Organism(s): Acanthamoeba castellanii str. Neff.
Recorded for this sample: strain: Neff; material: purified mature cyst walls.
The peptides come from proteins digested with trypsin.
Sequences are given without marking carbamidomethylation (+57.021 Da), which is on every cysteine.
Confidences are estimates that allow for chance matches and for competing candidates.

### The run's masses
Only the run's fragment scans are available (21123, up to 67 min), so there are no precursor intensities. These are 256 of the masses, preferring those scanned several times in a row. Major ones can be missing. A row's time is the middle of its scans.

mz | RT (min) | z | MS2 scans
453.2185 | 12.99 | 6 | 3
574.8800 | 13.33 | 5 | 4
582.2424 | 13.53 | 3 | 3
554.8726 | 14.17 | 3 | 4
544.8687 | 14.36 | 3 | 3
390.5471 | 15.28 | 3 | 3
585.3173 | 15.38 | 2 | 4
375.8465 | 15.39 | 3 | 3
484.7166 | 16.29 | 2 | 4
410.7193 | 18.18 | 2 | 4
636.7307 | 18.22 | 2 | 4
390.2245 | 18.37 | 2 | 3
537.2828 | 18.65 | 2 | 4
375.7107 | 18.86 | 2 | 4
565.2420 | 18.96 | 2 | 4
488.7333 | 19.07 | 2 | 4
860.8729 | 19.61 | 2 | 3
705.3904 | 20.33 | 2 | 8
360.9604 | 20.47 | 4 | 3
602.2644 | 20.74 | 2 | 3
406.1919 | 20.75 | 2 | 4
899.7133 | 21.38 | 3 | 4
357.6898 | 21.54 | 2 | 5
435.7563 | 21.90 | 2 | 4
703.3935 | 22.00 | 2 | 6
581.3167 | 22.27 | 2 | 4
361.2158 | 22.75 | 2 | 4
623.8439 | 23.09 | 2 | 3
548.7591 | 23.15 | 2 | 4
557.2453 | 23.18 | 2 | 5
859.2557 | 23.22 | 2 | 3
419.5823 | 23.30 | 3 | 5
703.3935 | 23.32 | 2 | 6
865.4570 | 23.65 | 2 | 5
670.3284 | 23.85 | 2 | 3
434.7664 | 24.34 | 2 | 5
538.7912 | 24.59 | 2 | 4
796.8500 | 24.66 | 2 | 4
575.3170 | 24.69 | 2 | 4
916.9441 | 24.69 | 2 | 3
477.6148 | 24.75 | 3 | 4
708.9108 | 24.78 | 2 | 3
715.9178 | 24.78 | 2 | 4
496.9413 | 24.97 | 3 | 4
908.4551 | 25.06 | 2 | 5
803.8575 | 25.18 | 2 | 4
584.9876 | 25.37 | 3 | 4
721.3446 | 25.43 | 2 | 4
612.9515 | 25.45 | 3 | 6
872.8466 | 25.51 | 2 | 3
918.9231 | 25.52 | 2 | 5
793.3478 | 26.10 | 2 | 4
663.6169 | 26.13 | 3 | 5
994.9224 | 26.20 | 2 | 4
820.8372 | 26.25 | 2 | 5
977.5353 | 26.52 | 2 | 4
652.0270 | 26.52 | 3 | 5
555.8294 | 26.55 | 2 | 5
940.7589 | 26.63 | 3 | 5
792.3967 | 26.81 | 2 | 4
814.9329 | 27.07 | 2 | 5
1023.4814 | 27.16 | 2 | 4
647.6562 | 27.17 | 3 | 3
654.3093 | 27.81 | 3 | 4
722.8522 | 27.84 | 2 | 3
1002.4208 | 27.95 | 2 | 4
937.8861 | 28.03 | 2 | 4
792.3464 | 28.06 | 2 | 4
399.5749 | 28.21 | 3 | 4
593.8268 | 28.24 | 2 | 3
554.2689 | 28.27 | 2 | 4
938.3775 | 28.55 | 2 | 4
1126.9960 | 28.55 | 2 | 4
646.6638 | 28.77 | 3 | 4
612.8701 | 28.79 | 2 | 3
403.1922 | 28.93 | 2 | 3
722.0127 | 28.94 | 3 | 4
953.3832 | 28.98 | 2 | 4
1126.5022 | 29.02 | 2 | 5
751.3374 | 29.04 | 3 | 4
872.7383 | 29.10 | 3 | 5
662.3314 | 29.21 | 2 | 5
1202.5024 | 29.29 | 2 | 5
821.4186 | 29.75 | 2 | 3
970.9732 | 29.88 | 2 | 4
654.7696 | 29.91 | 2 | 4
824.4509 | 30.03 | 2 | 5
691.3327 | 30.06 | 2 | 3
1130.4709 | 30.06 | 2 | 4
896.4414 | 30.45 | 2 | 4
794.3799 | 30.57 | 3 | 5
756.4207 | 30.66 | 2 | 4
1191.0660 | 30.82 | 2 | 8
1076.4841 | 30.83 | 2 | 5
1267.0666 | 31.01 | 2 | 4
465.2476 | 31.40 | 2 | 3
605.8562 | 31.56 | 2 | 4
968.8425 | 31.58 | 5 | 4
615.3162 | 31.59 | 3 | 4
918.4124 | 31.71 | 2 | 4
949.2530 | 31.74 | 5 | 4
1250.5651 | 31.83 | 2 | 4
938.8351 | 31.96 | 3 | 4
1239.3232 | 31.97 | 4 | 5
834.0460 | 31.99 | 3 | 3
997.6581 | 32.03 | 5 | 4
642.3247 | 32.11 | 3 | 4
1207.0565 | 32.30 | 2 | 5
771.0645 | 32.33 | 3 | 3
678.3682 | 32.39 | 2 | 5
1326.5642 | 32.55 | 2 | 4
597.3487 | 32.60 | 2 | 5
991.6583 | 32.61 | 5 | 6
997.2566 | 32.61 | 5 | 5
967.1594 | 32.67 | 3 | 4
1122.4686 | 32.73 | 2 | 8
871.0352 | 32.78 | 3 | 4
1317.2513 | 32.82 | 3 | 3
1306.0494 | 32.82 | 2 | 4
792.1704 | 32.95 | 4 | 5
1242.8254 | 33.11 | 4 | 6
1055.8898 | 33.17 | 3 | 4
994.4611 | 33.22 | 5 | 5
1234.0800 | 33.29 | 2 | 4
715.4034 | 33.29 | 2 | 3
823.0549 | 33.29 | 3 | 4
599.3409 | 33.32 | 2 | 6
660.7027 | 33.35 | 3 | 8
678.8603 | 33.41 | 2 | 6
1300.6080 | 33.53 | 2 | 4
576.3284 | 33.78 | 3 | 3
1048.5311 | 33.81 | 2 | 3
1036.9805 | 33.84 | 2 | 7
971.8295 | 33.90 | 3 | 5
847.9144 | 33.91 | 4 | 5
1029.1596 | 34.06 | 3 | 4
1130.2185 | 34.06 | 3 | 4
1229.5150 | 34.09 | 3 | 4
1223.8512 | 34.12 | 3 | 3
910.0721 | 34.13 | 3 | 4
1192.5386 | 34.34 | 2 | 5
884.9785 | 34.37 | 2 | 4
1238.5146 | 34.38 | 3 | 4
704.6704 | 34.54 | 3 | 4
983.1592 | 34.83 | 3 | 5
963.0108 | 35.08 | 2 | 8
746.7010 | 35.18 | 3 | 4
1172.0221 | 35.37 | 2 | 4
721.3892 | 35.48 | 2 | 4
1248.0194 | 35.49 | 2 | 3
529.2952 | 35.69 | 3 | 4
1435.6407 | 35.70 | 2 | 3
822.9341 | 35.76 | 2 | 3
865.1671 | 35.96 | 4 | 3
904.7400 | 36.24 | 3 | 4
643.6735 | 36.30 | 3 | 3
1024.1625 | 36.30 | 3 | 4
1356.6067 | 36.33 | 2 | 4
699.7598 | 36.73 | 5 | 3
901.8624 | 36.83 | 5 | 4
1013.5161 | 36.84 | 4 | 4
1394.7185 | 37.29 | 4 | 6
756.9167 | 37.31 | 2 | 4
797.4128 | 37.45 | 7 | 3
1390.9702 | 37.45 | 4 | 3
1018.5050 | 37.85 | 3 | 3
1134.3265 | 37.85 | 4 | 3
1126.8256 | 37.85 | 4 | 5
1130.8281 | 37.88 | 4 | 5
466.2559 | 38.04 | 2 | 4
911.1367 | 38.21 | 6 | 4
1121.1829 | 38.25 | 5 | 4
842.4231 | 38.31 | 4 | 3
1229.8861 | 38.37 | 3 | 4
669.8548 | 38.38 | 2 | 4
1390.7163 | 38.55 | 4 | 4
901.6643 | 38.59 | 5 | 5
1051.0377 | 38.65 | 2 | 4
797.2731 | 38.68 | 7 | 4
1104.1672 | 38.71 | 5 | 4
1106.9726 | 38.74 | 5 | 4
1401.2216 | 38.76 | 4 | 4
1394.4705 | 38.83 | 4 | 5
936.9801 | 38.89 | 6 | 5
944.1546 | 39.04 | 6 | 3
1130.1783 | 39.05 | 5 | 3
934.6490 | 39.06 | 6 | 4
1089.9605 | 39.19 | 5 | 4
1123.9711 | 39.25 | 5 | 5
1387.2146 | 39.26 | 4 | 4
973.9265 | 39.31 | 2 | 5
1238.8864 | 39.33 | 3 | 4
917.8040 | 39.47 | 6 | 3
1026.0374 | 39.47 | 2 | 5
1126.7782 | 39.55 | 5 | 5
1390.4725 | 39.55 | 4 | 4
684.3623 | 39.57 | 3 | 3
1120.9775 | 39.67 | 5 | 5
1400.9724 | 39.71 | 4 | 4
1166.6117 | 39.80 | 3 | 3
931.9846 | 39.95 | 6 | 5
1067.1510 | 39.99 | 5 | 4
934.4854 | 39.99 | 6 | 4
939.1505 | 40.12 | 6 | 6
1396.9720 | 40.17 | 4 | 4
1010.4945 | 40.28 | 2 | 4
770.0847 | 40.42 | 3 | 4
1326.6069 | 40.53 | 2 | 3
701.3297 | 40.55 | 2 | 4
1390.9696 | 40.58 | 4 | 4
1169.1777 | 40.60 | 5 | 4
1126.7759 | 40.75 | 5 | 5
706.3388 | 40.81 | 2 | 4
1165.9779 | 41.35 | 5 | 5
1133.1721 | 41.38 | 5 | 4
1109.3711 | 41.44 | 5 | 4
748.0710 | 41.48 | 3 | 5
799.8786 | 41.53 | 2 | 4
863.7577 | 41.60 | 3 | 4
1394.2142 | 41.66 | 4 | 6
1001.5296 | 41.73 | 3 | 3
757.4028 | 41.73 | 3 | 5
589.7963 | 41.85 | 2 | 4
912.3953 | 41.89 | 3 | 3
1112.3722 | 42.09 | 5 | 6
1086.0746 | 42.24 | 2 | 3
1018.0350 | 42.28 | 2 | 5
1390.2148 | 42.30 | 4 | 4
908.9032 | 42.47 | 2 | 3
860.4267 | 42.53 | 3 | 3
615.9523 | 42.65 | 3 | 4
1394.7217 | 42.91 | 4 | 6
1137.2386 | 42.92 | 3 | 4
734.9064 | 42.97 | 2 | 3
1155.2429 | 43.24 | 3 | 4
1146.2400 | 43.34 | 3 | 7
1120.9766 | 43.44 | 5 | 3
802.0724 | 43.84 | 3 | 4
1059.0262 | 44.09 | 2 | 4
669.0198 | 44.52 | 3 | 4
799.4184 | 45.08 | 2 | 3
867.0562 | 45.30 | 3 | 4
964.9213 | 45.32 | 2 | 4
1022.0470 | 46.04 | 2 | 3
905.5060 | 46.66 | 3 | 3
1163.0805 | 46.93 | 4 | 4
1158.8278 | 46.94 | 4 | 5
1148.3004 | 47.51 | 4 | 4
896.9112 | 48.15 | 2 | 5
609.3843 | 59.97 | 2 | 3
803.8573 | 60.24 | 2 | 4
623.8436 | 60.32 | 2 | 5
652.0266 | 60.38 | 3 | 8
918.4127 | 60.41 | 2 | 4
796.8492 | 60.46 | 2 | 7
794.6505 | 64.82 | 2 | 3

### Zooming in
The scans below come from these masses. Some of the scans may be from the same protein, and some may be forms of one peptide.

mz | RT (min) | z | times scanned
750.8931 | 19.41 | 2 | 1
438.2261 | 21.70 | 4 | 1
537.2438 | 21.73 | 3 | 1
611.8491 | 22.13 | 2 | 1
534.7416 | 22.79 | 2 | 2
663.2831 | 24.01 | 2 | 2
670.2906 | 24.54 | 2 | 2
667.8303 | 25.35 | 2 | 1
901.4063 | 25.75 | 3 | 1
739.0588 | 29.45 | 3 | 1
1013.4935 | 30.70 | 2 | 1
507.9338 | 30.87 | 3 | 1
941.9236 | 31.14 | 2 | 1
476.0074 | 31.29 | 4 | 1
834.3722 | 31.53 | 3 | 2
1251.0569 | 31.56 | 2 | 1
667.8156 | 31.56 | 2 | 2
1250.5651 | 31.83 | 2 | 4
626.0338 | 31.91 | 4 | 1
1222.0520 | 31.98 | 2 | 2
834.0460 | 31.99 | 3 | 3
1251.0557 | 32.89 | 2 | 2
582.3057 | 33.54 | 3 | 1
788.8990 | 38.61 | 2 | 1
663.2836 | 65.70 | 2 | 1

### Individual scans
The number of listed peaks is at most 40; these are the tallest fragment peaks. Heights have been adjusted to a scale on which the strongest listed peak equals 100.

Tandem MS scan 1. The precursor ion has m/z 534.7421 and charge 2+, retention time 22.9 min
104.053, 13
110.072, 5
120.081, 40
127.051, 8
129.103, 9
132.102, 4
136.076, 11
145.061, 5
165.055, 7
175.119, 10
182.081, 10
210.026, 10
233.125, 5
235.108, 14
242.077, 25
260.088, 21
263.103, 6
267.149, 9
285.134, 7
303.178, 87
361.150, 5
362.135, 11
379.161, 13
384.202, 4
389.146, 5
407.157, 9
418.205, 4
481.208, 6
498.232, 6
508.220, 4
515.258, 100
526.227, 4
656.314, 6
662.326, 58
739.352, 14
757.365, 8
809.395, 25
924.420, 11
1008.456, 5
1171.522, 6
Explained peaks:
m/z 120.08: imm. F
m/z 127.05: b2-18
m/z 145.06: b2
m/z 175.12: y1
m/z 235.11: int. DF-28
m/z 242.08: b3-18
m/z 260.09: b3
m/z 263.10: int. DF
m/z 303.18: y2
m/z 379.16: a4
m/z 389.15: b4-18
m/z 407.16: b4
m/z 418.21: y3
m/z 498.23: y4-17
m/z 515.26: y4
m/z 526.23: p-17^2+
m/z 662.33: y5
m/z 809.40: y6
m/z 924.42: y7
Ranked matches:
1. GSDFFPDQR [confident, 99%]
From: Uncharacterized protein (ACA1_074730, L8HHH3)

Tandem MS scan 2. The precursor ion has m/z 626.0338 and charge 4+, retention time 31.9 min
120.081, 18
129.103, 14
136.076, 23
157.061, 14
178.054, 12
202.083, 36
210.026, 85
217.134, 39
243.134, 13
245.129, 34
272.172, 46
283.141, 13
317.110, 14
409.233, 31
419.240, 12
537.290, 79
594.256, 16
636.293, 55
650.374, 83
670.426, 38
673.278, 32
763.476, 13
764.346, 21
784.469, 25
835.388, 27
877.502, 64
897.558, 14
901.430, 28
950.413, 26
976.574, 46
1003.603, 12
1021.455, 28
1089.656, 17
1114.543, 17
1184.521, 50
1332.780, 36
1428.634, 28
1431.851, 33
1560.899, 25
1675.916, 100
Explained peaks:
m/z 120.08: imm. F
m/z 136.08: imm. Y
m/z 272.17: y2
m/z 419.24: y3
m/z 594.26: int. PFYAD
m/z 636.29: y5
m/z 673.28: b6
m/z 764.35: y6
m/z 835.39: y7
m/z 950.41: y8
m/z 1021.46: y9
m/z 1184.52: y10
m/z 1428.63: y12
Ranked matches:
1. GCCPVVVN(+0.98)SVPFYADAQGCFPR [possible, 55%]
2. GCCPVVVNSVPFYADAQGCFPR via the M+1 peak [unlikely, 35%]
The 1 Da shift has two readings: isotope or deamidation.
From: Uncharacterized protein (ACA1_074730, L8HHH3)

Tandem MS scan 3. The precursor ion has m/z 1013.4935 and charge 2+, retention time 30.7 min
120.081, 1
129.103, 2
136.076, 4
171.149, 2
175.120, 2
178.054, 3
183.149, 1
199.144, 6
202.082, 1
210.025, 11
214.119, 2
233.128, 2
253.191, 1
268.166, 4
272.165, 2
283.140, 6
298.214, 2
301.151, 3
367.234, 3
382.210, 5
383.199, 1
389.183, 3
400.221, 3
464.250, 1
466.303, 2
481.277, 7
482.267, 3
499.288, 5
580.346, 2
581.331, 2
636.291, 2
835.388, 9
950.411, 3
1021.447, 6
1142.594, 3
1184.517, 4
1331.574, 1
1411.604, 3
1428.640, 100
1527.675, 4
Explained peaks:
m/z 120.08: imm. F
m/z 136.08: imm. Y
m/z 171.15: a2
m/z 175.12: y1
m/z 199.14: b2
m/z 202.08: int. NS
m/z 214.12: int. VN
m/z 283.14: int. VNS-18
m/z 298.21: b3
m/z 301.15: int. VNS
m/z 400.22: int. VVNS
m/z 481.28: b5-18
m/z 482.27: b5-17
m/z 499.29: b5
m/z 580.35: b6-18
m/z 581.33: b6-17
m/z 636.29: y5
m/z 835.39: y7
m/z 950.41: y8
m/z 1021.45: y9
m/z 1184.52: y10
m/z 1331.57: y11
m/z 1411.60: y12-17
m/z 1428.64: y12
m/z 1527.68: y13
Ranked matches:
1. VVVNSVPFYADAQGCFPR [confident, 99%]
From: Uncharacterized protein (ACA1_074730, L8HHH3)

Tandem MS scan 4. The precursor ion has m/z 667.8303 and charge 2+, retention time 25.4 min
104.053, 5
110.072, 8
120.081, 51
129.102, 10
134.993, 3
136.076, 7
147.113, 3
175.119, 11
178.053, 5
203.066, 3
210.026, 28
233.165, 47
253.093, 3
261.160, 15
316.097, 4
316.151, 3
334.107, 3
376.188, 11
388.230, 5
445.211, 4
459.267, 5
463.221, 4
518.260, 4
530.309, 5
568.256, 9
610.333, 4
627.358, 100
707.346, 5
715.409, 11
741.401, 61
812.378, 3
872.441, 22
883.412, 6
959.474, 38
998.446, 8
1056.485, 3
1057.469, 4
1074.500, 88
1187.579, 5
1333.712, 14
Explained peaks:
m/z 104.05: imm. M
m/z 120.08: imm. F
m/z 175.12: y1
m/z 203.07: int. DS
m/z 233.17: a2
m/z 261.16: b2
m/z 316.10: int. DSM-18
m/z 316.15: int. LDS
m/z 334.11: int. DSM
m/z 376.19: b3
m/z 388.23: y3
m/z 445.21: b4-18
m/z 459.27: y4
m/z 463.22: b4
m/z 530.31: y5
m/z 610.33: y6-17
m/z 627.36: y6
m/z 741.40: y7
m/z 872.44: y8
m/z 959.47: y9
m/z 1056.49: y10-18
m/z 1057.47: y10-17
m/z 1074.50: y10
m/z 1187.58: y11
Ranked matches:
1. FLDSMNPAANVR [confident, 99%]
From: Cytochrome b-c1 complex subunit Rieske, mitochondrial (ACA1_321370, L8HIC2)

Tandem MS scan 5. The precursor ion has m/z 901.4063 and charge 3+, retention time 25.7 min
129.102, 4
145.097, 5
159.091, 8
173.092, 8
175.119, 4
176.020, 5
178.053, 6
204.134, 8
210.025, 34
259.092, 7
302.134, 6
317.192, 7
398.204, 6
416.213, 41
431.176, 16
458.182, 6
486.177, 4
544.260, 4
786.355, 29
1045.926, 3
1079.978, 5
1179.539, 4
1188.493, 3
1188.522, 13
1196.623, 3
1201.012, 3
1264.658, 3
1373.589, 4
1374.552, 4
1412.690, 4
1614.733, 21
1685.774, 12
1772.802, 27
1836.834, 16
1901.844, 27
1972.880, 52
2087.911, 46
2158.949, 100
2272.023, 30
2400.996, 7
Explained peaks:
m/z 145.10: a2
m/z 173.09: b2
m/z 175.12: y1
m/z 259.09: int. EE
m/z 302.13: b3
m/z 317.19: y3
m/z 431.18: b4
m/z 544.26: b5
m/z 786.36: y7
m/z 1079.98: y20^2+
m/z 1188.52: y10
m/z 1614.73: y14
m/z 1685.77: y15
m/z 1772.80: y16
m/z 1901.84: y17
m/z 1972.88: y18
m/z 2087.91: y19
m/z 2158.95: y20
m/z 2272.02: y21
Ranked matches:
1. TAEEIADAESAPLTDMRDPCPDAAR [confident, 99%]
From: Cytochrome b-c1 complex subunit Rieske, mitochondrial (ACA1_321370, L8HIC2)

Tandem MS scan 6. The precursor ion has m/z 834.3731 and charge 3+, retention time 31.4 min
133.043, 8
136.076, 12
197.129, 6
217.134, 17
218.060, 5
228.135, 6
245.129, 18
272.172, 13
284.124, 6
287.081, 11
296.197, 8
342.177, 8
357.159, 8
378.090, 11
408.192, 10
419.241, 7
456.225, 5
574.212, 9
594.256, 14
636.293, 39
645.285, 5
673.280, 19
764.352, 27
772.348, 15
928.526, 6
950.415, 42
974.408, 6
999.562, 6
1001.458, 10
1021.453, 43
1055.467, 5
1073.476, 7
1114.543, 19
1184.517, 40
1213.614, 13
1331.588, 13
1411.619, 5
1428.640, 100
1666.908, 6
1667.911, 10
Relative to scan 3, the neutral mass is about 475.13 Da heavier. Shared peaks include that scan's y5, y8, y9, y10, y11 and y12. Moved by the same mass: scan 3's b5 to 974.41 (b9 here).
Explained peaks:
m/z 133.04: imm. C(cam)
m/z 136.08: imm. Y
m/z 197.13: int. PV
m/z 217.13: int. PF-28
m/z 218.06: b2
m/z 245.13: int. PF
m/z 272.17: y2
m/z 296.20: int. PVV
m/z 357.16: int. CPV
m/z 378.09: b3
m/z 408.19: int. PFY
m/z 419.24: y3
m/z 456.23: int. CPVV
m/z 574.21: b5
m/z 594.26: int. PFYAD
m/z 636.29: y5
m/z 645.29: a6
m/z 673.28: b6
m/z 764.35: y6
m/z 772.35: b7
m/z 950.42: y8
m/z 974.41: b9
m/z 1021.45: y9
m/z 1055.47: b10-18
m/z 1073.48: b10
m/z 1184.52: y10
m/z 1331.59: y11
m/z 1411.62: y12-17
m/z 1428.64: y12
Ranked matches:
1. GCCPVVVN(+0.98)SVPFYADAQGCFPR [probable, 95%]
From: Uncharacterized protein (ACA1_074730, L8HHH3)

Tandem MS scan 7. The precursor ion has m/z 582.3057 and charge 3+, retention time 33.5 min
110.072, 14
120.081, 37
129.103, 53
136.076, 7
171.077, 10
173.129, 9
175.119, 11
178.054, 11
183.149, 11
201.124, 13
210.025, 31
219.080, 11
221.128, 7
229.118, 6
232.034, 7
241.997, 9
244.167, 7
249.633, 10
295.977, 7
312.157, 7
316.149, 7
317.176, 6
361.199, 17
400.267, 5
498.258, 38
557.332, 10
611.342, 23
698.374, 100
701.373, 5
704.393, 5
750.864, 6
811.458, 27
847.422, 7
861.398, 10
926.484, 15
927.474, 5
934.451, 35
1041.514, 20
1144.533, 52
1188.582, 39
Explained peaks:
m/z 110.07: imm. H
m/z 120.08: imm. F
m/z 173.13: int. SL-28
m/z 175.12: y1
m/z 201.12: int. SL
m/z 229.12: int. VE
m/z 249.63: y3^2+
m/z 316.15: int. VES
m/z 361.20: y2
m/z 498.26: y3
m/z 557.33: b5
m/z 611.34: y4
m/z 698.37: y5
m/z 704.39: b6
m/z 750.86: y12-17^2+
m/z 811.46: y6
m/z 926.48: y7
m/z 934.45: b8
m/z 1041.51: y8
m/z 1188.58: y9
Ranked matches:
1. KVESLFDDISLHWR [confident, 99%]
From: Uncharacterized protein (ACA1_069210, L8HDM4)

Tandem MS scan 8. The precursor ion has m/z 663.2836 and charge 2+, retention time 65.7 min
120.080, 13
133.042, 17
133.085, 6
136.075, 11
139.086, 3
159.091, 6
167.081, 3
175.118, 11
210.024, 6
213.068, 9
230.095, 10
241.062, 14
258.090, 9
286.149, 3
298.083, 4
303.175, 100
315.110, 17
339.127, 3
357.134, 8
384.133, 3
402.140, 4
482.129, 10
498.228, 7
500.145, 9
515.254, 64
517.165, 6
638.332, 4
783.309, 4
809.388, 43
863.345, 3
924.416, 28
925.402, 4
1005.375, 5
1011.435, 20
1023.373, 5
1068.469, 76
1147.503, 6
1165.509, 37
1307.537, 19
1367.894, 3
Compared with scan 1, the neutral mass is about 257.08 Da heavier. Shared peaks include scan 1's y1, y2, y4, y6 and y7. Moved by the same mass: that scan's b2 to 402.14 (b4 here), b3 to 517.17 (b5 here).
Explained peaks:
m/z 120.08: imm. F
m/z 133.04: a1
m/z 175.12: y1
m/z 230.10: a2
m/z 258.09: b2
m/z 286.15: y2-17
m/z 303.18: y2
m/z 315.11: b3
m/z 384.13: b4-18
m/z 402.14: b4
m/z 498.23: y4-17
m/z 515.25: y4
m/z 517.17: b5
m/z 809.39: y6
m/z 924.42: y7
m/z 1005.38: b9-18
m/z 1011.44: y8
m/z 1023.37: b9
m/z 1068.47: y9
m/z 1147.50: y10-18
m/z 1165.51: y10
Ranked matches:
1. CPGSDFFPDQR [confident, 99%]
From: Uncharacterized protein (ACA1_074730, L8HHH3)

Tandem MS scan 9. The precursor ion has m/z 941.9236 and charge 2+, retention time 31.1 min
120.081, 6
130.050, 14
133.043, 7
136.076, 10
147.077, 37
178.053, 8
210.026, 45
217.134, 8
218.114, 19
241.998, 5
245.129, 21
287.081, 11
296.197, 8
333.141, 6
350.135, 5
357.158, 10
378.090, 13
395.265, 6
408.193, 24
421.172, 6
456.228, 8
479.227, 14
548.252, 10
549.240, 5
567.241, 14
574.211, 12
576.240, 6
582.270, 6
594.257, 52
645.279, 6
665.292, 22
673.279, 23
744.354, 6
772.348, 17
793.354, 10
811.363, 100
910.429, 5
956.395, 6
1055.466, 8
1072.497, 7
Against scan 6, this peptide measures about 618.26 Da lighter. Recurring here: that scan's b3, b5, b6 and b7.
Explained peaks:
m/z 120.08: imm. F
m/z 130.05: y1-17
m/z 133.04: imm. C(cam)
m/z 136.08: imm. Y
m/z 147.08: y1
m/z 217.13: int. PF-28
m/z 218.11: y2
m/z 245.13: int. PF
m/z 296.20: int. PVV
m/z 333.14: y3
m/z 350.14: int. YAD
m/z 357.16: int. CPV
m/z 378.09: b3
m/z 395.27: int. PVVV
m/z 408.19: int. PFY
m/z 421.17: int. YADA
m/z 456.23: int. CPVV
m/z 479.23: int. PFYA
m/z 567.24: y5
m/z 574.21: b5
m/z 594.26: int. PFYAD
m/z 665.29: int. PFYADA
m/z 673.28: b6
m/z 744.35: a7
m/z 772.35: b7
m/z 793.35: y7-18
m/z 811.36: y7
m/z 910.43: y8
m/z 956.40: b9-17
m/z 1055.47: b10-17
m/z 1072.50: b10
Ranked matches:
1. GCCPVVVNSVPFYADAQ [confident, 99%]
From: Uncharacterized protein (ACA1_074730, L8HHH3)

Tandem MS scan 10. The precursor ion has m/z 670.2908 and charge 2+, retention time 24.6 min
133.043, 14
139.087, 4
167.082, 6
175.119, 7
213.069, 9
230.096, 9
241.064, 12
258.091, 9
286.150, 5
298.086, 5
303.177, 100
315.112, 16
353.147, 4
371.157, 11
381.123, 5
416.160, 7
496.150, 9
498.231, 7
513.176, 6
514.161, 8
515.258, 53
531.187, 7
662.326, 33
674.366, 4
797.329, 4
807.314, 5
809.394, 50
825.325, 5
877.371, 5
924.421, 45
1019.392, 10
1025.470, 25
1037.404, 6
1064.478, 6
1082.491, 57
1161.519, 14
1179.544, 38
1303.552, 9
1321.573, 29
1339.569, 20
Explained peaks: nothing assigned
Ranked matches: none found

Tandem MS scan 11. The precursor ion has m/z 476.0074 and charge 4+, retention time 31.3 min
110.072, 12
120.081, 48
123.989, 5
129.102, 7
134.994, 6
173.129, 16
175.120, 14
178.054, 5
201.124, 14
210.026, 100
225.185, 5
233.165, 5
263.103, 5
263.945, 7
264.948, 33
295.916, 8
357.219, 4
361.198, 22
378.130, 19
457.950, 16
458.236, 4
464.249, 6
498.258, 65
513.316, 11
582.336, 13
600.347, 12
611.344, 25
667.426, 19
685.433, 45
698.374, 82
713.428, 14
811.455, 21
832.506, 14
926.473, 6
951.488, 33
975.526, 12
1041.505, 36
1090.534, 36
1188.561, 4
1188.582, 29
Relative to scan 7, the neutral mass is about 156.11 Da heavier. Recurring here: that scan's y2, y3, y4, y5, y6, y7, y8 and y9. Moved by the same mass: that scan's b5 to 713.43 (b6 here).
Explained peaks:
m/z 110.07: imm. H
m/z 120.08: imm. F
m/z 173.13: int. SL-28
m/z 175.12: y1
m/z 201.12: int. SL
m/z 263.10: int. FD
m/z 357.22: b6^2+
m/z 361.20: y2
m/z 378.13: int. FDD
m/z 498.26: y3
m/z 513.32: b4
m/z 582.34: b5-18
m/z 600.35: b5
m/z 611.34: y4
m/z 685.43: a6
m/z 698.37: y5
m/z 713.43: b6
m/z 811.46: y6
m/z 926.47: y7
m/z 975.53: b8
m/z 1041.51: y8
m/z 1188.58: y9
Ranked matches:
1. RKVESLFDDISLHWR [confident, 99%]
From: Uncharacterized protein (ACA1_069210, L8HDM4)

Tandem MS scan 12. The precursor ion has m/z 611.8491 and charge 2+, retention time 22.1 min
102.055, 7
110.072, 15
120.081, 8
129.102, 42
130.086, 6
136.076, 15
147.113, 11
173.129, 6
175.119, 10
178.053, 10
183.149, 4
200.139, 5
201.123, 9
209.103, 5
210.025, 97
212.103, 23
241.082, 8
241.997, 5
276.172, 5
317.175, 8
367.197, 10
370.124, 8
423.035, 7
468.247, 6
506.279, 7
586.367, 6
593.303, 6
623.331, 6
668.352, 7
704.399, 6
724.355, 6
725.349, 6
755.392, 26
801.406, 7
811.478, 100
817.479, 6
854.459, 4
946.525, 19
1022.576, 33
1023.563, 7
Explained peaks:
m/z 173.13: a2
m/z 175.12: y1
m/z 201.12: b2
m/z 586.37: y6
m/z 811.48: y8
m/z 1022.58: y10
Ranked matches:
1. VTPNPQGLGIAR [likely, 75%]
2. anything else [unlikely, 25%]
From: Nucleoporin, putative (ACA1_091410, L8GKD2), if the peptide is right

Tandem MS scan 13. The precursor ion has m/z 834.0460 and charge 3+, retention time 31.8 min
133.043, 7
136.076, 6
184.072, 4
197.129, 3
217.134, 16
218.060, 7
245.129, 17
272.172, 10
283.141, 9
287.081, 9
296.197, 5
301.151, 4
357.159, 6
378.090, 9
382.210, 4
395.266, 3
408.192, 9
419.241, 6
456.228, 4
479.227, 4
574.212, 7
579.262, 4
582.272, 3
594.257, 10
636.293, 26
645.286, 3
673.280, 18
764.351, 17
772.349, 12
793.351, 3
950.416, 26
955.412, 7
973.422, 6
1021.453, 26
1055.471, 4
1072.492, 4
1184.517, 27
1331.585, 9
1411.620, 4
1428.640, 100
Against scan 6, the neutral mass is about 0.98 Da lighter. Shared peaks include scan 6's y3, y5, y6, y8, y9, y10, y11 and y12. Moved by the same mass: that scan's b9 to 973.42, b10 to 1072.49.
Explained peaks:
m/z 133.04: imm. C(cam)
m/z 136.08: imm. Y
m/z 197.13: int. PV
m/z 217.13: int. PF-28
m/z 218.06: b2
m/z 245.13: int. PF
m/z 272.17: y2
m/z 283.14: int. VNS-18
m/z 296.20: int. PVV
m/z 301.15: int. VNS
m/z 357.16: int. CPV
m/z 378.09: b3
m/z 395.27: int. PVVV
m/z 408.19: int. PFY
m/z 419.24: y3
m/z 456.23: int. CPVV
m/z 479.23: int. PFYA
m/z 574.21: b5
m/z 594.26: int. PFYAD
m/z 636.29: y5
m/z 645.29: a6
m/z 673.28: b6
m/z 764.35: y6
m/z 772.35: b7
m/z 950.42: y8
m/z 955.41: b9-18
m/z 973.42: b9
m/z 1021.45: y9
m/z 1055.47: b10-17
m/z 1072.49: b10
m/z 1184.52: y10
m/z 1331.59: y11
m/z 1411.62: y12-17
m/z 1428.64: y12
Ranked matches:
1. GCCPVVVNSVPFYADAQGCFPR [confident, 99%]
From: Uncharacterized protein (ACA1_074730, L8HHH3)

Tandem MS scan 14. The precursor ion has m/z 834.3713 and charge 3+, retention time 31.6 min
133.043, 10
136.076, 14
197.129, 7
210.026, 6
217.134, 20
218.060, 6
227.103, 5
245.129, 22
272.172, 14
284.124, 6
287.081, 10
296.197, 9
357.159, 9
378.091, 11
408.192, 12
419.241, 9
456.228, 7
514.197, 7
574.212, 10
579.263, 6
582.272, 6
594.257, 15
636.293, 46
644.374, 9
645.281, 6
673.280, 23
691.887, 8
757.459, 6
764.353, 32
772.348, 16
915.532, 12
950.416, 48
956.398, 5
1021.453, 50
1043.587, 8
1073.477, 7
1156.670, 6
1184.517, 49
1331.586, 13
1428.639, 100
The same precursor as scan 6 and at about the same time. The peaks in common include scan 6's y3, y5, y6, y8, y9, y10, y11 and y12.
Explained peaks:
m/z 133.04: imm. C(cam)
m/z 136.08: imm. Y
m/z 197.13: int. PV
m/z 217.13: int. PF-28
m/z 218.06: b2
m/z 245.13: int. PF
m/z 272.17: y2
m/z 296.20: int. PVV
m/z 357.16: int. CPV
m/z 378.09: b3
m/z 408.19: int. PFY
m/z 419.24: y3
m/z 456.23: int. CPVV
m/z 574.21: b5
m/z 594.26: int. PFYAD
m/z 636.29: y5
m/z 645.28: a6
m/z 673.28: b6
m/z 764.35: y6
m/z 772.35: b7
m/z 950.42: y8
m/z 956.40: b9-18
m/z 1021.45: y9
m/z 1073.48: b10
m/z 1184.52: y10
m/z 1331.59: y11
m/z 1428.64: y12
Ranked matches:
1. GCCPVVVN(+0.98)SVPFYADAQGCFPR [probable, 95%]
From: Uncharacterized protein (ACA1_074730, L8HHH3)

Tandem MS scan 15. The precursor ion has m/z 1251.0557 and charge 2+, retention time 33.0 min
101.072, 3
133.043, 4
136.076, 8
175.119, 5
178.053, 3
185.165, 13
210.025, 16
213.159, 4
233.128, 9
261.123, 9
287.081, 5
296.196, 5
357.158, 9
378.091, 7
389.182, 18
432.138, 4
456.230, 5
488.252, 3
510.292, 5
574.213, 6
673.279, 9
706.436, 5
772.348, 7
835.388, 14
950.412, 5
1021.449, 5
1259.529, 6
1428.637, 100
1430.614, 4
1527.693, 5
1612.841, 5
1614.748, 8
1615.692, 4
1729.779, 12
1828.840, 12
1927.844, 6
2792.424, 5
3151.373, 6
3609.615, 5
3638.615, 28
Same neutral mass as scan 6, at another charge, but 2 min later. Shared peaks include scan 6's b3, b5, b6, b7, y8, y9 and y12.
Explained peaks:
m/z 101.07: imm. Q
m/z 133.04: imm. C(cam)
m/z 136.08: imm. Y
m/z 175.12: y1
m/z 296.20: int. PVV
m/z 357.16: int. CPV
m/z 378.09: b3
m/z 456.23: int. CPVV
m/z 510.29: int. PVVVN(+0.98)
m/z 574.21: b5
m/z 673.28: b6
m/z 772.35: b7
m/z 835.39: y7
m/z 950.41: y8
m/z 1021.45: y9
m/z 1428.64: y12
m/z 1527.69: y13
m/z 1614.75: y14
m/z 1729.78: y15
m/z 1828.84: y16
Ranked matches:
1. GCCPVVVN(+0.98)SVPFYADAQGCFPR [confident, 99%]
From: Uncharacterized protein (ACA1_074730, L8HHH3)

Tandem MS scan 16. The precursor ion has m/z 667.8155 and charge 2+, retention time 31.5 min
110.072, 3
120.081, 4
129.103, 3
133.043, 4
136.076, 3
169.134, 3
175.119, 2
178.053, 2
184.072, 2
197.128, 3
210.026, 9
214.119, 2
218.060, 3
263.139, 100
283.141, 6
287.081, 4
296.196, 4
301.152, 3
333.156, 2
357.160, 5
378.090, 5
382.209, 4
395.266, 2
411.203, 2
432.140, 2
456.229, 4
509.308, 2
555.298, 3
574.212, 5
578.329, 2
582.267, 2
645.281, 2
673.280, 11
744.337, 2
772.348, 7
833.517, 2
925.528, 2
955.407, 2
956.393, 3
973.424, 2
Compared with scan 9, this peptide measures about 548.22 Da lighter. Recurring here: scan 9's b3, b5, b6 and b7. Shifted by that mass: scan 9's y7 to 263.14 (y2 here).
Explained peaks:
m/z 120.08: imm. F
m/z 133.04: imm. C(cam)
m/z 169.13: int. PV-28
m/z 197.13: int. PV
m/z 214.12: int. VN
m/z 218.06: b2
m/z 263.14: y2
m/z 283.14: int. VNS-18
m/z 296.20: int. PVV
m/z 301.15: int. VNS
m/z 357.16: int. CPV
m/z 378.09: b3
m/z 395.27: int. PVVV
m/z 456.23: int. CPVV
m/z 509.31: int. PVVVN
m/z 574.21: b5
m/z 645.28: a6
m/z 673.28: b6
m/z 772.35: b7
m/z 955.41: b9-18
m/z 956.39: b9-17
m/z 973.42: b9
Ranked matches:
1. GCCPVVVNSVPF [confident, 99%]
From: Uncharacterized protein (ACA1_074730, L8HHH3)

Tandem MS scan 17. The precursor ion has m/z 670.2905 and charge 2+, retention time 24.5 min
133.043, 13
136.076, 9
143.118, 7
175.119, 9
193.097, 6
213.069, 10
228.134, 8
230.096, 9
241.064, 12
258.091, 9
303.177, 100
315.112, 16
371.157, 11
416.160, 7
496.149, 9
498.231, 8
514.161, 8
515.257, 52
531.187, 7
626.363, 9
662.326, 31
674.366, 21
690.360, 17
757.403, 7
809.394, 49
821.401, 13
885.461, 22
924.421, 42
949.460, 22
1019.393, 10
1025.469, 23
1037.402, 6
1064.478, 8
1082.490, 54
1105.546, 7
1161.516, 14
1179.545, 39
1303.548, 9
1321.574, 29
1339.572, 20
Explained peaks: nothing assigned
Ranked matches: no peptide assigned

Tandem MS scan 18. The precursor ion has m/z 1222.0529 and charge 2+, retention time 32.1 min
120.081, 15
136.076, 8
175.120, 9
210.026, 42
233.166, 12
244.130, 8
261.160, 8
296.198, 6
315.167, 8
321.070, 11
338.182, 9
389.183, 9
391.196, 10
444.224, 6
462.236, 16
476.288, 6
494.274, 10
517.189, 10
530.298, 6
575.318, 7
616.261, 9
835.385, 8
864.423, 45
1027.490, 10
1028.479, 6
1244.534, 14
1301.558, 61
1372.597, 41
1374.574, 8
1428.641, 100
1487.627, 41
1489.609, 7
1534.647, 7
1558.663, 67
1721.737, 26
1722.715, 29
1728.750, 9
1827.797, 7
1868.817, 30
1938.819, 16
Against scan 13, this peptide measures about 57.02 Da lighter. Recurring here: that scan's y12. Moved by the same mass: that scan's b3 to 321.07 (b2 here), b5 to 517.19 (b4 here), b6 to 616.26 (b5 here).
Explained peaks:
m/z 120.08: imm. F
m/z 136.08: imm. Y
m/z 175.12: y1
m/z 296.20: int. PVV
m/z 321.07: b2
m/z 517.19: b4
m/z 616.26: b5
m/z 835.39: y7
m/z 1428.64: y12
Ranked matches:
1. CCPVVVNSVPFYADAQGCFPR [likely, 75%]
2. anything else [unlikely, 25%]
From: Uncharacterized protein (ACA1_074730, L8HHH3), if the peptide is right

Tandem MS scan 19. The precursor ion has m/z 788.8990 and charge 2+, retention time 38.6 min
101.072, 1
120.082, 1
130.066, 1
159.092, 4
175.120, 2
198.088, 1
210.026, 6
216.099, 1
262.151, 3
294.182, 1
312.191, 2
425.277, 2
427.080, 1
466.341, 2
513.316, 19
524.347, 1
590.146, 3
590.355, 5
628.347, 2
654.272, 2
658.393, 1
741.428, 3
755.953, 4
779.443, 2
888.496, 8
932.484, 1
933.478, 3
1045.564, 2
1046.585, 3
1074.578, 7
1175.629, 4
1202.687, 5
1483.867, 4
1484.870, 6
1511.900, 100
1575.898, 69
Explained peaks:
m/z 101.07: a1
m/z 120.08: imm. F
m/z 159.09: imm. W
m/z 175.12: y1
m/z 198.09: b2-18
m/z 216.10: b2
m/z 513.32: y4
m/z 628.35: y5
m/z 741.43: y6
m/z 888.50: y7
m/z 1074.58: y8
m/z 1175.63: y9
Ranked matches:
1. QSWTWFLDPQIR [confident, 99%]
From: Uncharacterized protein (ACA1_069210, L8HDM4)

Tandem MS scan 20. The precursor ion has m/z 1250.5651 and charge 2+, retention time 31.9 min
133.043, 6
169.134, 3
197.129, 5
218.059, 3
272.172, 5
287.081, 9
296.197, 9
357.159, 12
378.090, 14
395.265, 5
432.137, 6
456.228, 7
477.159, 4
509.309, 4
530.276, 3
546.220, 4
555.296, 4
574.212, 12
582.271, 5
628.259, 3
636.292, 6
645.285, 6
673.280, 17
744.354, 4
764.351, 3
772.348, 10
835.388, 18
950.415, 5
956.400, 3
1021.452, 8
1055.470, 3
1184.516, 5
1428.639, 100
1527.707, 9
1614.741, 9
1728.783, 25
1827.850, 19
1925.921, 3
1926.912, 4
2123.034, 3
Same neutral mass as scan 13, in a different charge state and at about the same time. Shared peaks include scan 13's b7, y2, y5, y6, y8, y9, y10 and y12.
Explained peaks:
m/z 133.04: imm. C(cam)
m/z 169.13: int. PV-28
m/z 197.13: int. PV
m/z 218.06: b2
m/z 272.17: y2
m/z 296.20: int. PVV
m/z 357.16: int. CPV
m/z 378.09: b3
m/z 395.27: int. PVVV
m/z 456.23: int. CPVV
m/z 509.31: int. PVVVN
m/z 546.22: a5
m/z 574.21: b5
m/z 636.29: y5
m/z 645.29: a6
m/z 673.28: b6
m/z 744.35: a7
m/z 764.35: y6
m/z 772.35: b7
m/z 835.39: y7
m/z 950.42: y8
m/z 956.40: b9-17
m/z 1021.45: y9
m/z 1055.47: b10-17
m/z 1184.52: y10
m/z 1428.64: y12
m/z 1527.71: y13
m/z 1614.74: y14
m/z 1728.78: y15
m/z 1827.85: y16
m/z 1926.91: y17
m/z 2123.03: y19
Ranked matches:
1. GCCPVVVNSVPFYADAQGCFPR [confident, 99%]
From: Uncharacterized protein (ACA1_074730, L8HHH3)

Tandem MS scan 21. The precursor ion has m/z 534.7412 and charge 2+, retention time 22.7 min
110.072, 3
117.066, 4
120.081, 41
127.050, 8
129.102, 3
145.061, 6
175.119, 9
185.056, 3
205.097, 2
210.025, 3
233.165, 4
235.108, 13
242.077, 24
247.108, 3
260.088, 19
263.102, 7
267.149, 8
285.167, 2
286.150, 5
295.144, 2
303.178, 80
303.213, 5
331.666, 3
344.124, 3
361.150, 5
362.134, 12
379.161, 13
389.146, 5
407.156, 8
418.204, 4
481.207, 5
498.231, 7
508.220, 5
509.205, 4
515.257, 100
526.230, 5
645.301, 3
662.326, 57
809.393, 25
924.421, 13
The same precursor as scan 1 and at about the same time. The peaks in common include that scan's b4, y1, y2, y3, y4, y5, y6 and y7.
Explained peaks:
m/z 117.07: a2
m/z 120.08: imm. F
m/z 127.05: b2-18
m/z 145.06: b2
m/z 175.12: y1
m/z 235.11: int. DF-28
m/z 242.08: b3-18
m/z 260.09: b3
m/z 263.10: int. DF
m/z 267.15: int. FF-28
m/z 285.17: y2-18
m/z 286.15: y2-17
m/z 295.14: int. FF
m/z 303.18: y2
m/z 331.67: y5^2+
m/z 379.16: a4
m/z 389.15: b4-18
m/z 407.16: b4
m/z 418.20: y3
m/z 498.23: y4-17
m/z 515.26: y4
m/z 526.23: p-17^2+
m/z 645.30: y5-17
m/z 662.33: y5
m/z 809.39: y6
m/z 924.42: y7
Ranked matches:
1. GSDFFPDQR [confident, 99%]
From: Uncharacterized protein (ACA1_074730, L8HHH3)

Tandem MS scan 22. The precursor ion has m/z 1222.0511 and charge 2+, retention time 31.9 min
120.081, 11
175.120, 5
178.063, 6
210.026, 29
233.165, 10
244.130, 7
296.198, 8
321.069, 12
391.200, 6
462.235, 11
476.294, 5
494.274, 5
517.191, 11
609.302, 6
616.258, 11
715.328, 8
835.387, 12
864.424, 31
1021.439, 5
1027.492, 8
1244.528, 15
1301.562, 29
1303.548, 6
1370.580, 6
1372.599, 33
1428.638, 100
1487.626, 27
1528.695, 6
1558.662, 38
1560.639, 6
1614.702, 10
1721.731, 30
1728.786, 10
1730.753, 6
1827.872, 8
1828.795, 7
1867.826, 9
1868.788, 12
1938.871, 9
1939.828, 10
Against scan 20, this peptide measures about 57.03 Da lighter. Shared peaks include that scan's y7, y9, y12, y15 and y16. Shifted by that mass: that scan's b3 to 321.07 (b2 here), b5 to 517.19 (b4 here), b6 to 616.26 (b5 here), b7 to 715.33 (b6 here).
Explained peaks:
m/z 120.08: imm. F
m/z 175.12: y1
m/z 296.20: int. PVV
m/z 321.07: b2
m/z 517.19: b4
m/z 616.26: b5
m/z 715.33: b6
m/z 835.39: y7
m/z 1021.44: y9
m/z 1428.64: y12
m/z 1728.79: y15
m/z 1827.87: y16
Ranked matches:
1. CCPVVVNSVPFYADAQGCFPR [probable, 90%]
From: Uncharacterized protein (ACA1_074730, L8HHH3)

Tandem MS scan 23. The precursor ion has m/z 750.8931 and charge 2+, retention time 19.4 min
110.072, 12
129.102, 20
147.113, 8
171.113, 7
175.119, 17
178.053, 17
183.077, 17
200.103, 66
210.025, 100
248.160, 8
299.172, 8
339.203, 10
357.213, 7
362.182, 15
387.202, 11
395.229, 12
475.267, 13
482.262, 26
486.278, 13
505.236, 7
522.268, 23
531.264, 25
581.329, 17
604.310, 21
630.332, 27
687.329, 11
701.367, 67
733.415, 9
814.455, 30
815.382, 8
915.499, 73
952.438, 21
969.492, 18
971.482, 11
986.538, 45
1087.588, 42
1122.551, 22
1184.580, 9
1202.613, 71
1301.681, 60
Explained peaks:
m/z 171.11: int. AV
m/z 175.12: y1
m/z 183.08: b2-17
m/z 200.10: b2
m/z 299.17: b3
m/z 357.21: int. ATLA
m/z 531.26: y4
m/z 630.33: y5
m/z 687.33: b7
m/z 701.37: y6
m/z 814.46: y7
m/z 915.50: y8
m/z 986.54: y9
m/z 1087.59: y10
m/z 1202.61: y11
m/z 1301.68: y12
Ranked matches:
1. AQVDTATLAVNNQR [confident, 99%]
From: Uncharacterized protein (ACA1_069210, L8HDM4)

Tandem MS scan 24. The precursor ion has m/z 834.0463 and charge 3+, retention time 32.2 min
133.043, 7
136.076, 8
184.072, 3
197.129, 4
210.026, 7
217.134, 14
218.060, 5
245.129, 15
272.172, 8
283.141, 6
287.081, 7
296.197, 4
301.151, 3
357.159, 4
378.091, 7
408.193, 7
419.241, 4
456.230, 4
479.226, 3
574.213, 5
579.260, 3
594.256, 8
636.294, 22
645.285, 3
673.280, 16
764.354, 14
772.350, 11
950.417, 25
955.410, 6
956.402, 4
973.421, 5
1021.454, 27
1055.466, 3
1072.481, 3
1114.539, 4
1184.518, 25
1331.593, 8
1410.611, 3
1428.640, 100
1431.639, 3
Same precursor as scan 13 and at about the same time. The peaks in common include scan 13's y3, y5, y6, y8, y9, y10, y11 and y12.
Explained peaks:
m/z 133.04: imm. C(cam)
m/z 136.08: imm. Y
m/z 197.13: int. PV
m/z 217.13: int. PF-28
m/z 218.06: b2
m/z 245.13: int. PF
m/z 272.17: y2
m/z 283.14: int. VNS-18
m/z 296.20: int. PVV
m/z 301.15: int. VNS
m/z 357.16: int. CPV
m/z 378.09: b3
m/z 408.19: int. PFY
m/z 419.24: y3
m/z 456.23: int. CPVV
m/z 574.21: b5
m/z 594.26: int. PFYAD
m/z 636.29: y5
m/z 645.29: a6
m/z 673.28: b6
m/z 764.35: y6
m/z 772.35: b7
m/z 950.42: y8
m/z 955.41: b9-18
m/z 956.40: b9-17
m/z 973.42: b9
m/z 1021.45: y9
m/z 1055.47: b10-17
m/z 1184.52: y10
m/z 1331.59: y11
m/z 1428.64: y12
Ranked matches:
1. GCCPVVVNSVPFYADAQGCFPR [confident, 99%]
From: Uncharacterized protein (ACA1_074730, L8HHH3)

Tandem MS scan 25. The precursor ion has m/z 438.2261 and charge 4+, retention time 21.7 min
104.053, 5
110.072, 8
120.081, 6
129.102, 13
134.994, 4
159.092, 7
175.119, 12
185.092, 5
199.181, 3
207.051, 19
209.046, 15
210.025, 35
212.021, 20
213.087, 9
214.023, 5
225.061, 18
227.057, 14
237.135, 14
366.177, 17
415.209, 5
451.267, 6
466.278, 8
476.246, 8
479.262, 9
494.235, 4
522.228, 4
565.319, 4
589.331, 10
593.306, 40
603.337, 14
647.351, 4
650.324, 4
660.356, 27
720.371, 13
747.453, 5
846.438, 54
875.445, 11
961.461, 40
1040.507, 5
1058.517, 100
Explained peaks:
m/z 110.07: imm. H
m/z 159.09: imm. W
m/z 175.12: y1
m/z 185.09: int. PD-28
m/z 213.09: int. PD
m/z 237.14: b2
m/z 366.18: b3
m/z 415.21: y6-17^2+
m/z 451.27: a4
m/z 466.28: y3
m/z 479.26: b4
m/z 494.24: int. HEIN
m/z 593.31: b5
m/z 603.34: y4
m/z 660.36: y5
m/z 846.44: y6
m/z 875.45: p^2+
m/z 961.46: y7
m/z 1040.51: y8-18
m/z 1058.52: y8
Ranked matches:
1. VHEINVPDWGHYKR [confident, 99%]
From: Cytochrome b-c1 complex subunit Rieske, mitochondrial (ACA1_321370, L8HIC2)

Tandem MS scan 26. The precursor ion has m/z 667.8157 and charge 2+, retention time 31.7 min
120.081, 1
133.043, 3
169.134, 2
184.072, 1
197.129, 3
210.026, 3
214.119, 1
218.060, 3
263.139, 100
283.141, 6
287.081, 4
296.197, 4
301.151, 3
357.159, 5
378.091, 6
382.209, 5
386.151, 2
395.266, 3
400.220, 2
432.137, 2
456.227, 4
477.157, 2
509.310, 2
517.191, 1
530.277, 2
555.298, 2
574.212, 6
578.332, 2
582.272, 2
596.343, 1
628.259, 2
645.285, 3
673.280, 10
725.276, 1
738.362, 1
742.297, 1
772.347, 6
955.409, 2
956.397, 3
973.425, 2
The same precursor as scan 16 and at about the same time. Recurring here: that scan's b2, b3, b5, b6, b7, b9 and y2.
Explained peaks:
m/z 120.08: imm. F
m/z 133.04: imm. C(cam)
m/z 169.13: int. PV-28
m/z 197.13: int. PV
m/z 214.12: int. VN
m/z 218.06: b2
m/z 263.14: y2
m/z 283.14: int. VNS-18
m/z 296.20: int. PVV
m/z 301.15: int. VNS
m/z 357.16: int. CPV
m/z 378.09: b3
m/z 395.27: int. PVVV
m/z 400.22: int. VVNS
m/z 456.23: int. CPVV
m/z 509.31: int. PVVVN
m/z 517.19: int. CCPV
m/z 574.21: b5
m/z 596.34: int. PVVVNS
m/z 645.29: a6
m/z 673.28: b6
m/z 772.35: b7
m/z 955.41: b9-18
m/z 956.40: b9-17
m/z 973.43: b9
Ranked matches:
1. GCCPVVVNSVPF [confident, 99%]
From: Uncharacterized protein (ACA1_074730, L8HHH3)

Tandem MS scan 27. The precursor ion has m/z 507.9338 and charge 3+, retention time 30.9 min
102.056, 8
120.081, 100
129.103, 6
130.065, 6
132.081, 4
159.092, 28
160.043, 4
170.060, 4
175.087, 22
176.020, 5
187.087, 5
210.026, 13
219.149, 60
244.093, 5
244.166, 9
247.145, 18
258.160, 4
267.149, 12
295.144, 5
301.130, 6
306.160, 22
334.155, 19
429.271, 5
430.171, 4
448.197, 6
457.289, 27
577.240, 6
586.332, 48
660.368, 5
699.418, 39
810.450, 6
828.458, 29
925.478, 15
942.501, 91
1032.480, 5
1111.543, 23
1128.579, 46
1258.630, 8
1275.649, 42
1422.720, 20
Explained peaks:
m/z 102.06: imm. E
m/z 120.08: imm. F
m/z 129.10: y1-18
m/z 159.09: imm. W
m/z 219.15: a2
m/z 244.09: int. NE
m/z 244.17: y2
m/z 247.15: b2
m/z 267.15: int. FF-28
m/z 295.14: int. FF
m/z 301.13: int. WN
m/z 306.16: int. FW-28
m/z 334.16: int. FW
m/z 430.17: int. WNE
m/z 448.20: int. FWN
m/z 457.29: y4
m/z 577.24: int. FWNE
m/z 586.33: y5
m/z 699.42: y6
m/z 810.45: y7-18
m/z 828.46: y7
m/z 925.48: y8-17
m/z 942.50: y8
m/z 1128.58: y9
m/z 1258.63: y10-17
m/z 1275.65: y10
m/z 1422.72: y11
Ranked matches:
1. VFFWNELEGRPK [likely, 75%]
2. anything else [unlikely, 25%]

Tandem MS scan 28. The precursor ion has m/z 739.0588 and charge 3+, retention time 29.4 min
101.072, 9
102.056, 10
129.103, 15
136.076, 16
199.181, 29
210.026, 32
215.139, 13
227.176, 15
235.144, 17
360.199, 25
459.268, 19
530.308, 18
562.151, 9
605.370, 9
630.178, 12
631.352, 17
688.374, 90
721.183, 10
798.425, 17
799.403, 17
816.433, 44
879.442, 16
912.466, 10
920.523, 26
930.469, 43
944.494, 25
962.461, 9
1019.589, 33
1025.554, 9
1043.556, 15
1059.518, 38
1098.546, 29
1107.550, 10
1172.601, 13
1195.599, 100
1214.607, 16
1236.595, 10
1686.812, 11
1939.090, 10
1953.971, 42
Explained peaks:
m/z 102.06: imm. E
m/z 129.10: y1-18
m/z 136.08: imm. Y
m/z 920.52: b9
m/z 1019.59: b10
m/z 1043.56: y19^2+
m/z 1098.55: y9
m/z 1195.60: y10
Ranked matches:
1. KGPAPLNLEVPPYVFKDDSK via the M+1 peak [possible, 60%]
2. anything else [possible, 40%]
From: Cytochrome b-c1 complex subunit Rieske, mitochondrial (ACA1_321370, L8HIC2), if the peptide is right

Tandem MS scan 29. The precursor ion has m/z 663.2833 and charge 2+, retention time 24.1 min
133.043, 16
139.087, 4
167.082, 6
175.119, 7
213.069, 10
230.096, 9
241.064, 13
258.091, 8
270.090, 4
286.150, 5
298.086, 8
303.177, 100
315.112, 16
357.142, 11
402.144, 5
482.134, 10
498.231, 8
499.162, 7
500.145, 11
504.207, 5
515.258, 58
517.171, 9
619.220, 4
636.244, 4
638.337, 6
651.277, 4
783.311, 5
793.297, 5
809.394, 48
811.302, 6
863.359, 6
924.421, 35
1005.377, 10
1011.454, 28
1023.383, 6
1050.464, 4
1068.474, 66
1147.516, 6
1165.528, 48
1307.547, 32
The same precursor as scan 8, but 42 min earlier. The peaks in common include that scan's y1, y2, y4, y6, y7, y8, y9 and y10.
Explained peaks:
m/z 133.04: a1
m/z 175.12: y1
m/z 230.10: a2
m/z 258.09: b2
m/z 286.15: y2-17
m/z 303.18: y2
m/z 315.11: b3
m/z 357.14: int. PGSD
m/z 402.14: b4
m/z 498.23: y4-17
m/z 499.16: b5-18
m/z 504.21: int. PGSDF
m/z 515.26: y4
m/z 517.17: b5
m/z 651.28: int. PGSDFF
m/z 783.31: a7
m/z 793.30: b7-18
m/z 809.39: y6
m/z 811.30: b7
m/z 924.42: y7
m/z 1005.38: b9-18
m/z 1011.45: y8
m/z 1023.38: b9
m/z 1050.46: y9-18
m/z 1068.47: y9
m/z 1147.52: y10-18
m/z 1165.53: y10
Ranked matches:
1. CPGSDFFPDQR [confident, 99%]
From: Uncharacterized protein (ACA1_074730, L8HHH3)

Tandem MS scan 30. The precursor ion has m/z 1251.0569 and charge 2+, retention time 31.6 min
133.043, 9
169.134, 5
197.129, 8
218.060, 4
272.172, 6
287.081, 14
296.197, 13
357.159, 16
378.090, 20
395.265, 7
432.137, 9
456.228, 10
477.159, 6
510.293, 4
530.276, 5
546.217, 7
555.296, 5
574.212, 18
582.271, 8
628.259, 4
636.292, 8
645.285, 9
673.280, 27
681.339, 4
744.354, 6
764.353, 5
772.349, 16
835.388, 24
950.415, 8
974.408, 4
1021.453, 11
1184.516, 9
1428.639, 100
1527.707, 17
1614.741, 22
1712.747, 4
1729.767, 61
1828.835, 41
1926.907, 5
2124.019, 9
The same neutral mass as scan 6, in a different charge state and at about the same time. Shared peaks include scan 6's b9, y2, y5, y6, y8, y9, y10 and y12.
Explained peaks:
m/z 133.04: imm. C(cam)
m/z 169.13: int. PV-28
m/z 197.13: int. PV
m/z 218.06: b2
m/z 272.17: y2
m/z 296.20: int. PVV
m/z 357.16: int. CPV
m/z 378.09: b3
m/z 395.27: int. PVVV
m/z 456.23: int. CPVV
m/z 510.29: int. PVVVN(+0.98)
m/z 546.22: a5
m/z 574.21: b5
m/z 636.29: y5
m/z 645.29: a6
m/z 673.28: b6
m/z 744.35: a7
m/z 764.35: y6
m/z 772.35: b7
m/z 835.39: y7
m/z 950.42: y8
m/z 974.41: b9
m/z 1021.45: y9
m/z 1184.52: y10
m/z 1428.64: y12
m/z 1527.71: y13
m/z 1614.74: y14
m/z 1712.75: y15-17
m/z 1729.77: y15
m/z 1828.84: y16
m/z 2124.02: y19
Ranked matches:
1. GCCPVVVN(+0.98)SVPFYADAQGCFPR [confident, 99%]
From: Uncharacterized protein (ACA1_074730, L8HHH3)

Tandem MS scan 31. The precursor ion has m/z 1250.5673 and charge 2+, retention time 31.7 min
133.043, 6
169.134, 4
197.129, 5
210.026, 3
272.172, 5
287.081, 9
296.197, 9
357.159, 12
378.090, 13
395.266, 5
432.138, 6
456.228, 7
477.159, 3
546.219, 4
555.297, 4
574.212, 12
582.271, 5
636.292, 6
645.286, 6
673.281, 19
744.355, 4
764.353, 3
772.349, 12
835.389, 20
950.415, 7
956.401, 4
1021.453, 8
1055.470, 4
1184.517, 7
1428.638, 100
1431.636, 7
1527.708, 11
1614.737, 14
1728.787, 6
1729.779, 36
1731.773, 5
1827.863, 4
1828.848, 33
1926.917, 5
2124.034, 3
Same neutral mass as scan 24, at another charge and at about the same time. The peaks in common include scan 24's b7, y2, y5, y6, y8, y9, y10 and y12.
Explained peaks:
m/z 133.04: imm. C(cam)
m/z 169.13: int. PV-28
m/z 197.13: int. PV
m/z 272.17: y2
m/z 296.20: int. PVV
m/z 357.16: int. CPV
m/z 378.09: b3
m/z 395.27: int. PVVV
m/z 456.23: int. CPVV
m/z 546.22: a5
m/z 574.21: b5
m/z 636.29: y5
m/z 645.29: a6
m/z 673.28: b6
m/z 744.36: a7
m/z 764.35: y6
m/z 772.35: b7
m/z 835.39: y7
m/z 950.42: y8
m/z 956.40: b9-17
m/z 1021.45: y9
m/z 1055.47: b10-17
m/z 1184.52: y10
m/z 1428.64: y12
m/z 1527.71: y13
m/z 1614.74: y14
m/z 1728.79: y15
m/z 1827.86: y16
m/z 1926.92: y17
Ranked matches:
1. GCCPVVVNSVPFYADAQGCFPR [confident, 99%]
From: Uncharacterized protein (ACA1_074730, L8HHH3)

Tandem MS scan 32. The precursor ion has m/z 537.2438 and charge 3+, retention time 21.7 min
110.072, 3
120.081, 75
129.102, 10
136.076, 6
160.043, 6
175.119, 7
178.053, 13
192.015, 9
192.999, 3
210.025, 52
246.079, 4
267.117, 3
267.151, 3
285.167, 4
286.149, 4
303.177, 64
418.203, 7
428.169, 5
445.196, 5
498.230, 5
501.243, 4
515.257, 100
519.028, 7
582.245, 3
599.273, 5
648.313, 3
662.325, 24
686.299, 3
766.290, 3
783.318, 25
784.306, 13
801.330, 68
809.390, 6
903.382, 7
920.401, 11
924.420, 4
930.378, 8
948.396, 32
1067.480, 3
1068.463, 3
Compared with scan 8, this peptide measures about 284.16 Da heavier. Recurring here: scan 8's y1, y2, y4, y6, y7 and y9. Shifted by that mass: that scan's b3 to 599.27 (b5 here), b4 to 686.30 (b6 here), b5 to 801.33 (b7 here).
Explained peaks:
m/z 120.08: imm. F
m/z 175.12: y1
m/z 285.17: b2
m/z 286.15: y2-17
m/z 303.18: y2
m/z 418.20: y3
m/z 428.17: b3-17
m/z 445.20: b3
m/z 498.23: y4-17
m/z 515.26: y4
m/z 582.25: b5-17
m/z 599.27: b5
m/z 662.33: y5
m/z 686.30: b6
m/z 783.32: b7-18
m/z 784.31: b7-17
m/z 801.33: b7
m/z 809.39: y6
m/z 920.40: a8
m/z 924.42: y7
m/z 930.38: b8-18
m/z 948.40: b8
m/z 1068.46: y9
Ranked matches:
1. QRCPGSDFFPDQR [confident, 99%]
From: Uncharacterized protein (ACA1_074730, L8HHH3)

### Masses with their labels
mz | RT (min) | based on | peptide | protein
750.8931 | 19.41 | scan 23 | AQVDTATLAVNNQR | Uncharacterized protein (L8HDM4)
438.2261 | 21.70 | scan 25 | VHEINVPDWGHYKR | Cytochrome b-c1 complex subunit Rieske, mitochondrial (L8HIC2)
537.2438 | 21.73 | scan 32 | QRCPGSDFFPDQR | Uncharacterized protein (L8HHH3)
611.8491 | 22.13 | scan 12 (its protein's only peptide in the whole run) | VTPNPQGLGIAR (uncertain) | Nucleoporin, putative (L8GKD2), if the peptide is right (rests on one peptide)
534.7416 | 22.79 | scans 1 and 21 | GSDFFPDQR | Uncharacterized protein (L8HHH3)
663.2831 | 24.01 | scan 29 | CPGSDFFPDQR | Uncharacterized protein (L8HHH3)
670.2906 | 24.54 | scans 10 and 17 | no label | -
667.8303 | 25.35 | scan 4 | FLDSMNPAANVR | Cytochrome b-c1 complex subunit Rieske, mitochondrial (L8HIC2)
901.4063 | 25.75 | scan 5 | TAEEIADAESAPLTDMRDPCPDAAR | Cytochrome b-c1 complex subunit Rieske, mitochondrial (L8HIC2)
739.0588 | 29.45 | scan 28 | KGPAPLNLEVPPYVFKDDSK via the M+1 peak (uncertain) | Cytochrome b-c1 complex subunit Rieske, mitochondrial (L8HIC2), if the peptide is right
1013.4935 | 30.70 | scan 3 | VVVNSVPFYADAQGCFPR | Uncharacterized protein (L8HHH3)
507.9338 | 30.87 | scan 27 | VFFWNELEGRPK (uncertain) | -
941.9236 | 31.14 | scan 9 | GCCPVVVNSVPFYADAQ | Uncharacterized protein (L8HHH3)
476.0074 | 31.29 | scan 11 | RKVESLFDDISLHWR | Uncharacterized protein (L8HDM4)
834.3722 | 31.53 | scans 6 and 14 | GCCPVVVN(+0.98)SVPFYADAQGCFPR | Uncharacterized protein (L8HHH3)
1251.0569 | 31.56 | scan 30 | GCCPVVVN(+0.98)SVPFYADAQGCFPR | Uncharacterized protein (L8HHH3)
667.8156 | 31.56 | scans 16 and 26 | GCCPVVVNSVPF | Uncharacterized protein (L8HHH3)
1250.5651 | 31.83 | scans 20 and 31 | GCCPVVVNSVPFYADAQGCFPR | Uncharacterized protein (L8HHH3)
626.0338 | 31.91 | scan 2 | GCCPVVVN(+0.98)SVPFYADAQGCFPR (uncertain) | Uncharacterized protein (L8HHH3)
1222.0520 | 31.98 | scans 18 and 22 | CCPVVVNSVPFYADAQGCFPR | Uncharacterized protein (L8HHH3)
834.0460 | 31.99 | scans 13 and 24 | GCCPVVVNSVPFYADAQGCFPR | Uncharacterized protein (L8HHH3)
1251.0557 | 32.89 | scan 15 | GCCPVVVN(+0.98)SVPFYADAQGCFPR | Uncharacterized protein (L8HHH3)
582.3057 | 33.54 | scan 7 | KVESLFDDISLHWR | Uncharacterized protein (L8HDM4)
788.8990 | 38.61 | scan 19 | QSWTWFLDPQIR | Uncharacterized protein (L8HDM4)
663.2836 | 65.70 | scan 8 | CPGSDFFPDQR | Uncharacterized protein (L8HHH3)

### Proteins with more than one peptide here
- Scans 1, 2, 3, 6, 8, 9, 13, 14, 15, 16, 20, 21, 22, 24, 26, 29, 30, 31 and 32: 8 peptides of Uncharacterized protein (ACA1_074730, L8HHH3). These scans cover residues 21-55 of its 187 residues. Scan 18 may belong here too.
- Scans 4, 5 and 25: 3 peptides of Cytochrome b-c1 complex subunit Rieske, mitochondrial (ACA1_321370, L8HIC2). These scans cover residues 42-55, 91-102 and 135-159 of its 235 residues. Scan 28 may belong here too.
- Scans 7, 11, 19 and 23: 4 peptides of Uncharacterized protein (ACA1_069210, L8HDM4). These scans cover residues 116-156 of its 322 residues.